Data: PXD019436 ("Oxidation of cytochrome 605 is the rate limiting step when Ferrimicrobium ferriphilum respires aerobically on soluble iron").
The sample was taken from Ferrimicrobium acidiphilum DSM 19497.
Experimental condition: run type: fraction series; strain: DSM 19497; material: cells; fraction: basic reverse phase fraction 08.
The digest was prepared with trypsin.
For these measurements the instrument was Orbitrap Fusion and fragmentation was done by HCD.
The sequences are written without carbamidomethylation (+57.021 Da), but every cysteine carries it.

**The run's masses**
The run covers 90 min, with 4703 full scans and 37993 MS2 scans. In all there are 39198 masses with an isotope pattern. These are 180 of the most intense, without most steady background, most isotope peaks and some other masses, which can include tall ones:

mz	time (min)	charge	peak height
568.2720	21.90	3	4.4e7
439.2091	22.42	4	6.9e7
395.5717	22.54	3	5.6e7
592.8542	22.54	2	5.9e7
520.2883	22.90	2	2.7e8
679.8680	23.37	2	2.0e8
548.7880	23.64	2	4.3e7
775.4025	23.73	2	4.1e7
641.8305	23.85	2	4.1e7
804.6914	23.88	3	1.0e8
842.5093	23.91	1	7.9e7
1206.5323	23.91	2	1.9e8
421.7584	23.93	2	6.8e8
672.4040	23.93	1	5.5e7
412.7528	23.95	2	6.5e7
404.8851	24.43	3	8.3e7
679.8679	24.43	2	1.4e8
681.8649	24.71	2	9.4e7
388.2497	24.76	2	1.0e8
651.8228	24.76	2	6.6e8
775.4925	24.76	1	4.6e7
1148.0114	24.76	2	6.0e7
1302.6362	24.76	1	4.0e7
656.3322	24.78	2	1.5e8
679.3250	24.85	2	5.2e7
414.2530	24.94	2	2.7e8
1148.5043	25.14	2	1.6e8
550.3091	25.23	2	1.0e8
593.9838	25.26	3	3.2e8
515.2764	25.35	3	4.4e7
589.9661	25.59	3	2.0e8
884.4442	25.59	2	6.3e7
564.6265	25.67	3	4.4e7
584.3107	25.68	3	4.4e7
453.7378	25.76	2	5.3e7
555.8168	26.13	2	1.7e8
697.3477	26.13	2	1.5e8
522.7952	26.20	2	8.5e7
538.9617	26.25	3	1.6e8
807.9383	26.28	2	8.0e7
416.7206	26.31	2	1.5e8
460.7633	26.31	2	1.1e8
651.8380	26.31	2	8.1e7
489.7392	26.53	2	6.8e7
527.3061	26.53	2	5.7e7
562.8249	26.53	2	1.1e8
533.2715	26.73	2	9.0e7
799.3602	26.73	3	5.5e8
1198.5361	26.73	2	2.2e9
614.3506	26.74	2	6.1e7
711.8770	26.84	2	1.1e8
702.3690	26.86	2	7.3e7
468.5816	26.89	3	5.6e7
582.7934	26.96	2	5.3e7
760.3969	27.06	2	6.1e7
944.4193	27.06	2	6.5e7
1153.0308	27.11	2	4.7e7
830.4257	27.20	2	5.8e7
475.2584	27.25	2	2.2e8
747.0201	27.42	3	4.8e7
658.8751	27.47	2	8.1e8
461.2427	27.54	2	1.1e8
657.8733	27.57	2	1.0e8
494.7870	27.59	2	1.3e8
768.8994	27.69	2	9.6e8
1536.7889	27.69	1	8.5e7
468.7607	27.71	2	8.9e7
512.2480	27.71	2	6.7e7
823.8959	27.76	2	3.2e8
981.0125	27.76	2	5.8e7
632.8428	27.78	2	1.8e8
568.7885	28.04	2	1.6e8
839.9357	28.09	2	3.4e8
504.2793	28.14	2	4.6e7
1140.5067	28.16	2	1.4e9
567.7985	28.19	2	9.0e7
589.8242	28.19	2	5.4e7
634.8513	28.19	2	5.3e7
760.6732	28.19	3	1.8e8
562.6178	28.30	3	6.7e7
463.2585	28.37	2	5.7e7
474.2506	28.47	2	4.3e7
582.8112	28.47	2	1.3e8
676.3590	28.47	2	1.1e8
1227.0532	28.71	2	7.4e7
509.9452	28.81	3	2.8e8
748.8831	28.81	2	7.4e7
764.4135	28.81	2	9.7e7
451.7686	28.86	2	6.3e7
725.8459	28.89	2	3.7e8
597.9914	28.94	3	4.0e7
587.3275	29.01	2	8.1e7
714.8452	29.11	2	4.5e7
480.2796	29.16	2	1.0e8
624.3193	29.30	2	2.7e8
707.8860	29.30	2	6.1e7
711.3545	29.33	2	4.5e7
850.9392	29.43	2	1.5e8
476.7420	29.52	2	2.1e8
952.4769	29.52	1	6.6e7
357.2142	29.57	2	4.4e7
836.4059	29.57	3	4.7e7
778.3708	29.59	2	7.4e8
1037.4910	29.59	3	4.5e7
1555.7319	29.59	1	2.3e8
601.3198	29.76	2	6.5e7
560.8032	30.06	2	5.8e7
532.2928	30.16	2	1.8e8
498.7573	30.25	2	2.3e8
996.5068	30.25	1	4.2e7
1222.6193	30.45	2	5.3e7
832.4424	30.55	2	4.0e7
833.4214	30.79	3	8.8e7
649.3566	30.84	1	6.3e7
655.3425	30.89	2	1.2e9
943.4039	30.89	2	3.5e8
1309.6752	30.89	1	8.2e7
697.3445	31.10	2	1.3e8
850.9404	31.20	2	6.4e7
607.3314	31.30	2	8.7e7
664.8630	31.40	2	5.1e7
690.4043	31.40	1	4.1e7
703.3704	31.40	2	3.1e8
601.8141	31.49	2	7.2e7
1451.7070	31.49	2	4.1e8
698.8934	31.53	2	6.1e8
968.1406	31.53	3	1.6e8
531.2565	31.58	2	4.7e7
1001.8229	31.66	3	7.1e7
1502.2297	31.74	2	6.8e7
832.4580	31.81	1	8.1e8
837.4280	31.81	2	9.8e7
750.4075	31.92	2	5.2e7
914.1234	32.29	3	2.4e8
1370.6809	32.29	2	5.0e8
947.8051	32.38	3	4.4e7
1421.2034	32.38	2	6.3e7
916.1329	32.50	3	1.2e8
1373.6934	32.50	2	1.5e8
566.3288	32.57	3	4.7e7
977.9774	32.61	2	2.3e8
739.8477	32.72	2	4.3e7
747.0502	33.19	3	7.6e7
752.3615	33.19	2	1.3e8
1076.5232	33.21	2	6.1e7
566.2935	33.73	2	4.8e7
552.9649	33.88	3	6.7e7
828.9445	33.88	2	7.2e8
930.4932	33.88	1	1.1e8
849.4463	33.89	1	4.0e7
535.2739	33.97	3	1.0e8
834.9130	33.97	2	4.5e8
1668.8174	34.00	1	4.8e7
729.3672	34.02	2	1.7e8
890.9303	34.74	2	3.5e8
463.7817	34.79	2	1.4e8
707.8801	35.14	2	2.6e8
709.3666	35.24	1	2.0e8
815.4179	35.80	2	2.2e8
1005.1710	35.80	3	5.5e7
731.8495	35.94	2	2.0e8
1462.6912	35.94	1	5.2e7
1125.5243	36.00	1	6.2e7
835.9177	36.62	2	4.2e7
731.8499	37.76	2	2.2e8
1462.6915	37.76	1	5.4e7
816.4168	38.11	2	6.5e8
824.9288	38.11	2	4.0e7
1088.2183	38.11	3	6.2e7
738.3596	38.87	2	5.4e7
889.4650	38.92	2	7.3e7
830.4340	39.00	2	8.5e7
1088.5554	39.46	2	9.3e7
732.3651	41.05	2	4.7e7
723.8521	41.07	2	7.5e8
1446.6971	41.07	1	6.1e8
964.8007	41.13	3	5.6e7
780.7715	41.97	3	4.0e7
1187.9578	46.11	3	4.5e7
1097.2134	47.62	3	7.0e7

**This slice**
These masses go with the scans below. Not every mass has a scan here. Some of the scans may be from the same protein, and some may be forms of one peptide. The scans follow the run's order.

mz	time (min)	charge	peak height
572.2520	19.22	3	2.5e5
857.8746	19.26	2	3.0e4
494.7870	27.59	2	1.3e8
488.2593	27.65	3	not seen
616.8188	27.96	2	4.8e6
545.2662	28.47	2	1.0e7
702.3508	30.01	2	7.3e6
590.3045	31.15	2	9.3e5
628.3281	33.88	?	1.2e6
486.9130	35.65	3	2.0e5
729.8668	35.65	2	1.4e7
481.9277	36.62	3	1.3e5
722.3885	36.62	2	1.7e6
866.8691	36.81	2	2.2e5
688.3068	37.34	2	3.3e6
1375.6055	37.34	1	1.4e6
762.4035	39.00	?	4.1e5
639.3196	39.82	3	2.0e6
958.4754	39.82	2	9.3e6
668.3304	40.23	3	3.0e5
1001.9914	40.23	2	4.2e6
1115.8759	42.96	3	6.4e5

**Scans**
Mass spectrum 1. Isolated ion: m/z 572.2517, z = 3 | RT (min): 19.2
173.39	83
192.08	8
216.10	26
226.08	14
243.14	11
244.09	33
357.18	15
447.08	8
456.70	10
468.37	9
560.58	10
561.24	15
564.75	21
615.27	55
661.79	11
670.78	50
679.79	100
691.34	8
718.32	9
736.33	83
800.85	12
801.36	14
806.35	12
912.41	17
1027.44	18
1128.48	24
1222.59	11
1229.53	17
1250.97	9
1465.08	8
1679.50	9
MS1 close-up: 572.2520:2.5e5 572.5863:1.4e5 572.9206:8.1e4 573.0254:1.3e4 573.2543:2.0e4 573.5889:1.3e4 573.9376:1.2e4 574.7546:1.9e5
Sequences that fit:
1. NEIETTDSDYDREK [99%]
What each peak is: y7 912.41 | y7++ 456.70 | y8 1027.44 | y9 1128.48 | y9++ 564.75 | y10 1229.53 | y10++ 615.27 | y11++ 679.79 | y12++ 736.33 | y13++ 800.85 | b2 244.09 | b3 357.18 | y11-H2O++ 670.78 | b2-H2O 226.08 | a2 216.10 | int(EI) 243.14 | y13++ isotope 801.36

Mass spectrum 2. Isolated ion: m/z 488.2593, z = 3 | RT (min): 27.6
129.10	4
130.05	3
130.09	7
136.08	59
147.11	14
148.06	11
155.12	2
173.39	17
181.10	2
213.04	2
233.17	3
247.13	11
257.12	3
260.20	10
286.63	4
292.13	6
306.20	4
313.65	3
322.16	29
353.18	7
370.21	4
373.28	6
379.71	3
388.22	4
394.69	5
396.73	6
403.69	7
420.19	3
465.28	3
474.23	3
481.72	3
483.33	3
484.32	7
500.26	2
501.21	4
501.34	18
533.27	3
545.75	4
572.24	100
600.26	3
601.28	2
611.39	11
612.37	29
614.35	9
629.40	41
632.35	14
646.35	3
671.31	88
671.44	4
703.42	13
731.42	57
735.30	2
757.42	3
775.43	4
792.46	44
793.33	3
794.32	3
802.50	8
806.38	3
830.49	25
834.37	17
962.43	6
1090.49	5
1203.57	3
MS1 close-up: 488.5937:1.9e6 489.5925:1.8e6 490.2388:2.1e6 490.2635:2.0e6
Sequences that fit:
1. ADRGGDVYQQLLK [99%]
What each peak is: y1 147.11 | y2 260.20 | y3 373.28 | y4 501.34 | y5 629.40 | y6 792.46 | y6++ 396.73 | b6 572.24 | b6++ 286.63 | b7 671.31 | b8 834.37 | b9 962.43 | b9++ 481.72 | b10 1090.49 | b10++ 545.75 | b11 1203.57 | y1-H2O 129.10 | y1-NH3 130.09 | y4-H2O 483.33 | y4-NH3 484.32 | y5-NH3 612.37 | y6-NH3 775.43 | y6-NH3++ 388.22 | a8 806.38 | int(QQ) 257.12 | int(YQ) 292.13 | int(QQL) 370.21 | int(YQQ) 420.19 | int(YQQL) 533.27 | imm Y 136.08

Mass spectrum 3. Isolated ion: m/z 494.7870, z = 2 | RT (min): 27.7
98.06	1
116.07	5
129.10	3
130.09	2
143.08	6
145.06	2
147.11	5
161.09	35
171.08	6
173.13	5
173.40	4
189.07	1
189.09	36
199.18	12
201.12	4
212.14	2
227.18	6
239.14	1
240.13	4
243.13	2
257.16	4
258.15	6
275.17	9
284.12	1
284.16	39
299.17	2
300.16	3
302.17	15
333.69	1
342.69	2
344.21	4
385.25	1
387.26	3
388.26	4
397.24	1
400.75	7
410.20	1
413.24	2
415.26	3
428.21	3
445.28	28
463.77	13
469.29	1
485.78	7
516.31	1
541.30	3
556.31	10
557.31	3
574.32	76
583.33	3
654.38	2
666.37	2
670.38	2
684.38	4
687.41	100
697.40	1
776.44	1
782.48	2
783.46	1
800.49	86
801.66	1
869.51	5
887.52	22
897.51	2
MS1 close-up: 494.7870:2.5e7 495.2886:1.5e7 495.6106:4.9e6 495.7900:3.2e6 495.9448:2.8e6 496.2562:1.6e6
Sequences that fit: none found

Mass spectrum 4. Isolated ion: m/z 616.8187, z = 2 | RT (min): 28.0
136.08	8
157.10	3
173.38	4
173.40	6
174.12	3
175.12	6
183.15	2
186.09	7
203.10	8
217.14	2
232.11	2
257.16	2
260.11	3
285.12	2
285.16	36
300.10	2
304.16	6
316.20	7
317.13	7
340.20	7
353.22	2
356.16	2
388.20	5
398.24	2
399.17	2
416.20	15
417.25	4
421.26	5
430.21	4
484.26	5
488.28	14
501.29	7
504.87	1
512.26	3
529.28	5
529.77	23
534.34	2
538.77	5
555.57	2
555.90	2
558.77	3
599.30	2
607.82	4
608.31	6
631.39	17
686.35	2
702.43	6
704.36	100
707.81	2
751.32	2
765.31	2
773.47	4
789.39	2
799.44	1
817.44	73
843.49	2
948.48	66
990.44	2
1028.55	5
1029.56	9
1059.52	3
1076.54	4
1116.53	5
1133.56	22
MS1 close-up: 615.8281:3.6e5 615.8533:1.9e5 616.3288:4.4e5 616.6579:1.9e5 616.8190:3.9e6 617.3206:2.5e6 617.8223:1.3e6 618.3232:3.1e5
Sequences that fit:
1. VGQMISEAIER [99%]
What each peak is: y1 175.12 | y2 304.16 | y3 417.25 | y4 488.28 | y6 704.36 | y7 817.44 | y8 948.48 | y9 1076.54 | y9++ 538.77 | y10 1133.56 | b2 157.10 | b3 285.16 | b4 416.20 | b5 529.28 | y6-H2O 686.35 | y9-NH3 1059.52 | y9-H2O++ 529.77 | y10-NH3 1116.53 | y10-NH3++ 558.77 | b4-NH3 399.17 | b5-NH3 512.26 | a3 257.16 | a4 388.20 | a5 501.29 | precursor-H2O++ 607.82 | precursor-NH3++ 608.31 | int(GQ) 186.09 | int(QM-CO) 232.11 | int(QM) 260.11 | int(GQM) 317.13 | int(GQMI) 430.21

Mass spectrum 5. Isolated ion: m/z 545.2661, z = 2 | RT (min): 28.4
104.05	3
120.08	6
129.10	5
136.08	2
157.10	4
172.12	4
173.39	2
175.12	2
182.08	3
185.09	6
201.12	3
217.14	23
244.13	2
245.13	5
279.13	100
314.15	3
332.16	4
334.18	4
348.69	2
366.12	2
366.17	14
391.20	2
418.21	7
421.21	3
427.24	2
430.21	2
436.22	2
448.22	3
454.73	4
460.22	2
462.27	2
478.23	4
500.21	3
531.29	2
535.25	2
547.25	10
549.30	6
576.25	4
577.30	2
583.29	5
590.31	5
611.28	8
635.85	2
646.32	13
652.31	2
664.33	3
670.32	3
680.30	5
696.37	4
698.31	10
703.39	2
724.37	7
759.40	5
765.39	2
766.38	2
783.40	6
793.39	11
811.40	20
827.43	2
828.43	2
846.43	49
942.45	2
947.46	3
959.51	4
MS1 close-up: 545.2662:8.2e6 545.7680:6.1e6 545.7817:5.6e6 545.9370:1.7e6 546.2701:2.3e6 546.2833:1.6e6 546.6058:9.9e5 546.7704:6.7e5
Sequences that fit:
1. FDKGYISPY [50%]
2. FDKGYLSPY [50%]
The I/L forms fit the peaks equally well.
What each peak is (top candidate): y1 182.08 | y2 279.13 | y3 366.17 | y7 827.43 | y8 942.45 | b3 391.20 | b4 448.22 | b5 611.28 | b6 724.37 | b7 811.40 | b8++ 454.73 | b4-H2O 430.21 | b7-H2O 793.39 | a5 583.29 | a6 696.37 | a7 783.40 | int(SP-CO) 157.10 | int(SP) 185.09 | int(IS) 201.12 | int(DK) 244.13 | int(GYI) 334.18 | int(GYIS) 421.21 | int(KGYI) 462.27 | imm F 120.08 | imm Y 136.08

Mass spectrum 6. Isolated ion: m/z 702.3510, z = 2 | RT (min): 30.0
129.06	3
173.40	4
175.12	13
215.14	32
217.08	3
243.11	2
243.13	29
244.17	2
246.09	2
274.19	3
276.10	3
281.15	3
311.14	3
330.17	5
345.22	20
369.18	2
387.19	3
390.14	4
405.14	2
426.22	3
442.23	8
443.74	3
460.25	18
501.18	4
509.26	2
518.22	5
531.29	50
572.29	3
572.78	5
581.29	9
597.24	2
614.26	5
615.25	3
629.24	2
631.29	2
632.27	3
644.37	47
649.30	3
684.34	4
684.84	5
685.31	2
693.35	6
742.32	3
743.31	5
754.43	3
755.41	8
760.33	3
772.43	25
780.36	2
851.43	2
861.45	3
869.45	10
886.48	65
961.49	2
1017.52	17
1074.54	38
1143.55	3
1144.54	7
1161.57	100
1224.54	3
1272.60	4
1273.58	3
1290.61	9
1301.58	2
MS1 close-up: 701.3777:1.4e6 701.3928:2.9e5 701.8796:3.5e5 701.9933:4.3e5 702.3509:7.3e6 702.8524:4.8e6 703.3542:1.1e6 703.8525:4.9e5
Sequences that fit:
1. LESGMNQLADAVR [99%]
What each peak is: y1 175.12 | y2 274.19 | y3 345.22 | y4 460.25 | y5 531.29 | y6 644.37 | y7 772.43 | y8 886.48 | y8++ 443.74 | y9 1017.52 | y9++ 509.26 | y10 1074.54 | y11 1161.57 | y11++ 581.29 | y12 1290.61 | b2 243.13 | b3 330.17 | b4 387.19 | b6 632.27 | b7 760.33 | y7-H2O 754.43 | y7-NH3 755.41 | y8-NH3 869.45 | y11-H2O 1143.55 | y11-NH3 1144.54 | y11-H2O++ 572.29 | y11-NH3++ 572.78 | y12-H2O 1272.60 | y12-NH3 1273.58 | b4-H2O 369.18 | b6-H2O 614.26 | b6-NH3 615.25 | b7-H2O 742.32 | b7-NH3 743.31 | a2 215.14 | precursor-H2O++ 693.35 | int(ES) 217.08 | int(NQ) 243.11 | int(MN) 246.09 | int(SGM) 276.10 | int(SGMN) 390.14 | int(ESGM) 405.14

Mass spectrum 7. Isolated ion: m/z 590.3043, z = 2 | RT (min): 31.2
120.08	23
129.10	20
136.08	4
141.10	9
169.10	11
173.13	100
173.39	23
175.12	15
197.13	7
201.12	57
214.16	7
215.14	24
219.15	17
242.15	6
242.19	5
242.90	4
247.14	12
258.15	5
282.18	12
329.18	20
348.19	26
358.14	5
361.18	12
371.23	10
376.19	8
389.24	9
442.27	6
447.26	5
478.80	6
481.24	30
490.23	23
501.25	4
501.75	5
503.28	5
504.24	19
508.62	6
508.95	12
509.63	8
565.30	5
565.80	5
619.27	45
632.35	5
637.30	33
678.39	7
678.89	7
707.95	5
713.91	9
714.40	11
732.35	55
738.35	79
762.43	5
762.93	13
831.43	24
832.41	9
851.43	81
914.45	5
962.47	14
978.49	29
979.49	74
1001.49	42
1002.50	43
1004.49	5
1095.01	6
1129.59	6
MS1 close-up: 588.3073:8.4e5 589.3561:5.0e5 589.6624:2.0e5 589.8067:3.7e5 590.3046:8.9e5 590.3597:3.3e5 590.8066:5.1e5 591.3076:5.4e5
Sequences that fit:
1. SLQLTFEADR [99%]
What each peak is: y1 175.12 | y3 361.18 | y4 490.23 | y5 637.30 | y6 738.35 | y7 851.43 | y8 979.49 | b2 201.12 | b3 329.18 | b4 442.27 | y8-NH3 962.47 | y8-H2O++ 481.24 | a2 173.13 | int(LT-H2O) 197.13 | int(LQ-CO) 214.16 | int(LT) 215.14 | int(LQ) 242.15 | imm F 120.08

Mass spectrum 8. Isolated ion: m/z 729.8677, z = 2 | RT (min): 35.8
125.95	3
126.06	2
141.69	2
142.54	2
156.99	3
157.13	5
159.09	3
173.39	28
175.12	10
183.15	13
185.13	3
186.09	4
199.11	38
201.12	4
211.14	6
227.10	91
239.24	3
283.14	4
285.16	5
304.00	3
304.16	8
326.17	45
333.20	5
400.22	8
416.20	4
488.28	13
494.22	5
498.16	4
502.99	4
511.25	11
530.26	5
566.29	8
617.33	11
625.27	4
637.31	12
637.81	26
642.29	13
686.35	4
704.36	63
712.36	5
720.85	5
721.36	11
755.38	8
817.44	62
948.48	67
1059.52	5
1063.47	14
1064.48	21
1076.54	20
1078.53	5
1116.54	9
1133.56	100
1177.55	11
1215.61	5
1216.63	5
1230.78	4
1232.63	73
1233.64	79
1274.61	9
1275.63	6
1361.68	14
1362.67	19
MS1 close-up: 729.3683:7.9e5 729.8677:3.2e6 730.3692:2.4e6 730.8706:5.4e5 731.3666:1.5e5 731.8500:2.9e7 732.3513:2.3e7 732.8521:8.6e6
Compared with scan 4, the neutral mass is about 226.10 Da heavier. The peaks in common include that scan's y1, y2, y4, y6, y7, y8, y9 and y10. Moved by the same mass: that scan's b3 to 511.25 (b5 here), b4 to 642.29 (b6 here), b5 to 755.38 (b7 here).
Sequences that fit:
1. PEVGQMISEAIER [99%]
What each peak is: y1 175.12 | y2 304.16 | y4 488.28 | y5 617.33 | y6 704.36 | y7 817.44 | y8 948.48 | y9 1076.54 | y10 1133.56 | y11 1232.63 | y12 1361.68 | b2 227.10 | b3 326.17 | b5 511.25 | b6 642.29 | b7 755.38 | y3-NH3 400.22 | y6-H2O 686.35 | y9-NH3 1059.52 | y9-NH3++ 530.26 | y10-NH3 1116.54 | y11-NH3 1215.61 | b5-NH3 494.22 | b6-NH3 625.27 | a2 199.11 | int(AI-CO) 157.13 | int(AI) 185.13 | int(GQ) 186.09 | int(IS) 201.12 | int(VGQ) 285.16 | int(VGQM) 416.20 | y11 isotope 1233.64 | y12 isotope 1362.67

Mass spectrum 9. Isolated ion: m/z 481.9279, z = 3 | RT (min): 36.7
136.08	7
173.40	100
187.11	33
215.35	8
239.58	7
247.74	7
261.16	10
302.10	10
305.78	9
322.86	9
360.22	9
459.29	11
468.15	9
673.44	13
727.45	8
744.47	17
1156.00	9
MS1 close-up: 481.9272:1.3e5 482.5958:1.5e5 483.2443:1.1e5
Sequences that fit:
1. DVDGEALATLVVNK [90%]
What each peak is: y2 261.16 | y3 360.22 | y4 459.29 | y6 673.44 | y7 744.47 | a2 187.11 | int(DGE) 302.10

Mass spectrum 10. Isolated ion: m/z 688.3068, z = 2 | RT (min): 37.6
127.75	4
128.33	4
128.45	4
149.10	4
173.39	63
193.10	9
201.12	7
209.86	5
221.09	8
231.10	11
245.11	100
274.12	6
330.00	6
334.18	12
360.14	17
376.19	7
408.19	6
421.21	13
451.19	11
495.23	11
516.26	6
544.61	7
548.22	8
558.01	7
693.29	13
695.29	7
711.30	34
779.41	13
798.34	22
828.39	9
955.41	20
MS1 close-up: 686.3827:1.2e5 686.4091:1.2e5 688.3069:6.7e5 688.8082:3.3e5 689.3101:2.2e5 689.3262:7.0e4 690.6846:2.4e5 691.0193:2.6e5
Sequences that fit:
1. GYISPYFSTDPE [99%]
What each peak is: y2 245.11 | y3 360.14 | y5 548.22 | y6 695.29 | y8 955.41 | b2 221.09 | b3 334.18 | b4 421.21 | b7 828.39 | a2 193.10 | int(IS) 201.12 | int(PYF) 408.19 | int(FSTD) 451.19 | int(SPYF) 495.23 | int(PYFSTD) 711.30

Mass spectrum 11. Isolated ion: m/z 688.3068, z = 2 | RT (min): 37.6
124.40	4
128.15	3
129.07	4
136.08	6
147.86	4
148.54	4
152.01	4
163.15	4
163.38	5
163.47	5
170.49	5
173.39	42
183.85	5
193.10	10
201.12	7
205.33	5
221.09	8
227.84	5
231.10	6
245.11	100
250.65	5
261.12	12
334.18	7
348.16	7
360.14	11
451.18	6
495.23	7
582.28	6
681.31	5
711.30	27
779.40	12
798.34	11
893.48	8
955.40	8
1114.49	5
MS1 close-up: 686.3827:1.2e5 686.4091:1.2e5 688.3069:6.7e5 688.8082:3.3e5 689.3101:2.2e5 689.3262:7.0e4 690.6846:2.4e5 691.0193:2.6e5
The same precursor as scan 10 and at about the same time. The peaks in common include that scan's b2, b3, y2, y3 and y8.
Sequences that fit:
1. GYISPYFSTDPE [99%]
What each peak is: y2 245.11 | y3 360.14 | y8 955.40 | b2 221.09 | b3 334.18 | a2 193.10 | int(IS) 201.12 | int(PY) 261.12 | int(SPY) 348.16 | int(FSTD) 451.18 | int(SPYF) 495.23 | int(PYFSTD) 711.30 | imm Y 136.08

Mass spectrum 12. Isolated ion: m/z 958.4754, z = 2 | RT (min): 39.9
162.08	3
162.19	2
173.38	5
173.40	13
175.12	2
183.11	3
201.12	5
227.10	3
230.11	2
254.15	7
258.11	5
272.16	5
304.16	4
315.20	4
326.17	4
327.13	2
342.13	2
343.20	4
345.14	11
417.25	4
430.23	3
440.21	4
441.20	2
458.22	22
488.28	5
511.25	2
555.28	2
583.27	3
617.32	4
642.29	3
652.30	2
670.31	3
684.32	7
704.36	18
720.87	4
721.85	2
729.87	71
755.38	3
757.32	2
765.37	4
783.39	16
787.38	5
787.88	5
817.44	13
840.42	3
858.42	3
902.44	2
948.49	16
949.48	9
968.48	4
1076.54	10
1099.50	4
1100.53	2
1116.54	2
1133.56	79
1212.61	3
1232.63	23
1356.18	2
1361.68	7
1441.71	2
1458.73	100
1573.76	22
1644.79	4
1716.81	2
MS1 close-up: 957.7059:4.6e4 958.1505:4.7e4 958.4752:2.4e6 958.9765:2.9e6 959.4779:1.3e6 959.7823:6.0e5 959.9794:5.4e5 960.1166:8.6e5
Against scan 8, the neutral mass is about 457.22 Da heavier. Recurring here: that scan's y5, y6, y7, y8, y9, y10, y11 and y12. Moved by the same mass: that scan's b2 to 684.32 (b7 here), b3 to 783.39 (b8 here), b5 to 968.48 (b10 here), b6 to 1099.50 (b11 here), b7 to 1212.61 (b12 here).
Sequences that fit:
1. ISAADPEVGQMISEAIER [99%]
What each peak is: y1 175.12 | y2 304.16 | y3 417.25 | y4 488.28 | y5 617.32 | y6 704.36 | y7 817.44 | y8 948.49 | y9 1076.54 | y10 1133.56 | y11 1232.63 | y12 1361.68 | y13 1458.73 | y13++ 729.87 | y14 1573.76 | y14++ 787.38 | y15 1644.79 | y16++ 858.42 | b2 201.12 | b3 272.16 | b4 343.20 | b5 458.22 | b6 555.28 | b7 684.32 | b8 783.39 | b9 840.42 | b10 968.48 | b11 1099.50 | b12 1212.61 | y10-NH3 1116.54 | y13-NH3 1441.71 | y13-H2O++ 720.87 | b2-H2O 183.11 | b3-H2O 254.15 | b5-H2O 440.21 | b8-H2O 765.37 | a4 315.20 | a5 430.23 | precursor-H2O++ 949.48 | int(PE) 227.10 | int(SAA) 230.11 | int(AAD) 258.11 | int(PEV) 326.17 | int(DPE) 342.13 | int(SAAD) 345.14 | int(PEVGQM) 642.29 | y14++ isotope 787.88

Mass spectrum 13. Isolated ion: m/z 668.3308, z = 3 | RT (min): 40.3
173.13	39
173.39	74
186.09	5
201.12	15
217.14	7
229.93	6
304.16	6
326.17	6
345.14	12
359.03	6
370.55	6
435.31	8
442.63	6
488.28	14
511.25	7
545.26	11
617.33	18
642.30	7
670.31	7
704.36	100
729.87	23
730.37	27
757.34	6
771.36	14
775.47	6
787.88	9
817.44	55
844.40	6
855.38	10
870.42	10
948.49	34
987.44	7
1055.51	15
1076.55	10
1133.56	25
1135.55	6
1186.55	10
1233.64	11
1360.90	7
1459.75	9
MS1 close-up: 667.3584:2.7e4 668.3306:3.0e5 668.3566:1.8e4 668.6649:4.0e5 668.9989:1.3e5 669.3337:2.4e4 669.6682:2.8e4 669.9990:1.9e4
Compared with scan 12, this peptide measures about 87.03 Da heavier. Recurring here: that scan's y4, y5, y6, y7, y8, y9, y10 and y13++. Shifted by that mass: scan 12's b5 to 545.26 (b6 here), b6 to 642.30 (b7 here), b7 to 771.36 (b8 here), b8 to 870.42 (b9 here), b10 to 1055.51 (b11 here).
Sequences that fit:
1. SISAADPEVGQMISEAIER [99%]
What each peak is: y2 304.16 | y4 488.28 | y5 617.33 | y6 704.36 | y7 817.44 | y8 948.49 | y9 1076.55 | y10 1133.56 | y13++ 729.87 | b2 201.12 | b6 545.26 | b7 642.30 | b8 771.36 | b9 870.42 | b11 1055.51 | b12 1186.55 | a2 173.13 | int(GQ) 186.09 | int(PEV) 326.17 | int(SAAD) 345.14 | y13++ isotope 730.37

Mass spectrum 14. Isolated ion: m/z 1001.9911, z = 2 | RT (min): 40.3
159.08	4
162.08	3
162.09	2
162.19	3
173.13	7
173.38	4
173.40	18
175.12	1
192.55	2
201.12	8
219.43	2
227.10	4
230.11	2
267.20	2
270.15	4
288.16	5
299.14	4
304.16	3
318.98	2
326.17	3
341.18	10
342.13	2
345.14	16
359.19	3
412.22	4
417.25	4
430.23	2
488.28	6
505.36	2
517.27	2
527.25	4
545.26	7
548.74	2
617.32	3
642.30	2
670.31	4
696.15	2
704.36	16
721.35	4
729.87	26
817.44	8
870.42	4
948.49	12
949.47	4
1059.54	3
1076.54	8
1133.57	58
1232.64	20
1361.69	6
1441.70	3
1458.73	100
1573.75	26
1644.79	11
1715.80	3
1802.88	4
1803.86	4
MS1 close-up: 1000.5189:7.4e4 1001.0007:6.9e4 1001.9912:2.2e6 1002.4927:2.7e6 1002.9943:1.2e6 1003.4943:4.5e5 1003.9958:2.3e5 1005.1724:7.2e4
The same neutral mass as scan 13, at another charge and at about the same time. Recurring here: that scan's y4, y5, y6, y7, y8, y9, y10 and y13++.
Sequences that fit:
1. SISAADPEVGQMISEAIER [99%]
What each peak is: y1 175.12 | y2 304.16 | y3 417.25 | y4 488.28 | y5 617.32 | y6 704.36 | y7 817.44 | y8 948.49 | y9 1076.54 | y10 1133.57 | y11 1232.64 | y12 1361.69 | y13 1458.73 | y13++ 729.87 | y14 1573.75 | y15 1644.79 | y17 1802.88 | b2 201.12 | b3 288.16 | b4 359.19 | b5 430.23 | b6 545.26 | b9 870.42 | y13-NH3 1441.70 | y13-NH3++ 721.35 | y18-H2O++ 949.47 | b3-H2O 270.15 | b4-H2O 341.18 | b5-H2O 412.22 | b6-H2O 527.25 | a2 173.13 | a6 517.27 | int(SA) 159.08 | int(PE) 227.10 | int(SAA) 230.11 | int(PEV) 326.17 | int(SAAD) 345.14 | int(PEVGQM) 642.30

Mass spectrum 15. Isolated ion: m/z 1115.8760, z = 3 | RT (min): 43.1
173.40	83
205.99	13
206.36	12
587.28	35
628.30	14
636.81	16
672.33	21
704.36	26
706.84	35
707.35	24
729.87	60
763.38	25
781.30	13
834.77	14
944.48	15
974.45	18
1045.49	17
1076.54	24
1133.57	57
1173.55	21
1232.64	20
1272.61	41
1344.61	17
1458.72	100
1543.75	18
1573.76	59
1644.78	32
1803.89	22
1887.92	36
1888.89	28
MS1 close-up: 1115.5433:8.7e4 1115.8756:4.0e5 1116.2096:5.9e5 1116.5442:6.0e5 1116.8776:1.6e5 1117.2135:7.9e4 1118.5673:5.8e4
Compared with scan 13, this peptide measures about 1342.64 Da heavier. Shared peaks include scan 13's y6, y9, y10 and y13++. Moved by the same mass: that scan's b2 to 1543.75 (b14 here), b6 to 1887.92 (b18 here).
Sequences that fit:
1. ETESREQ[+0.9840]IAQVASISAADPEVGQMISEAIER [80%]
What each peak is: y6 704.36 | y9 1076.54 | y10 1133.57 | y11 1232.64 | y13 1458.72 | y13++ 729.87 | y14 1573.76 | y15 1644.78 | b8 974.45 | b9 1045.49 | b10 1173.55 | b10++ 587.28 | b11 1272.61 | b11++ 636.81 | b12++ 672.33 | b14 1543.75 | b18 1887.92 | b11-NH3++ 628.30 | b13-H2O++ 706.84 | b14-H2O++ 763.38

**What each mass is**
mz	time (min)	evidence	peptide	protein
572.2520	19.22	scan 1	NEIETTDSDYDREK	groL2
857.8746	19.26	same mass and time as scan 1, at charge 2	NEIETTDSDYDREK	groL2
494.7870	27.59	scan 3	unassigned	-
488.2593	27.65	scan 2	ADRGGDVYQQLLK	clpP1
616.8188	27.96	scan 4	VGQMISEAIER	groL2
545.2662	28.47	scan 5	FDKGYISPY (I or L uncertain)	groL2
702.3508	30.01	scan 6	LESGMNQLADAVR	groL2
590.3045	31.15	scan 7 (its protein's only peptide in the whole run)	SLQLTFEADR	tpiA (rests on one peptide)
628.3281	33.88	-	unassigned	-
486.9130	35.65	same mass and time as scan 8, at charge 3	PEVGQMISEAIER	groL2
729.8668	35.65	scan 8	PEVGQMISEAIER	groL2
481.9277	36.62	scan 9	DVDGEALATLVVNK	groL2
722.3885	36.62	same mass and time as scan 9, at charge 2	DVDGEALATLVVNK	groL2
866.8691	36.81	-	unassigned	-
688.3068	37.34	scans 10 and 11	GYISPYFSTDPE	groL2
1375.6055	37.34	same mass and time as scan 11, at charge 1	GYISPYFSTDPE	groL2
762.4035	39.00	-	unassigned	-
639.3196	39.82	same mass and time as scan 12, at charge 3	ISAADPEVGQMISEAIER	groL2
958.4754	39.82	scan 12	ISAADPEVGQMISEAIER	groL2
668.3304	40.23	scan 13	SISAADPEVGQMISEAIER	groL2
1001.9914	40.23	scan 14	SISAADPEVGQMISEAIER	groL2
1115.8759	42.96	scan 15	ETESREQ[+0.9840]IAQVASISAADPEVGQMISEAIER (uncertain)	groL2, if the peptide is right

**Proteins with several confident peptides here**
- Scans 1, 4, 5, 6, 8, 9, 10, 11, 12, 13 and 14: 9 peptides of Chaperonin GroEL (groL2, A0A0D8FWT3). These scans cover residues 15-27, 148-166, 193-207, 251-264 and 349-362 of its 541 residues. Scan 15 may belong here too.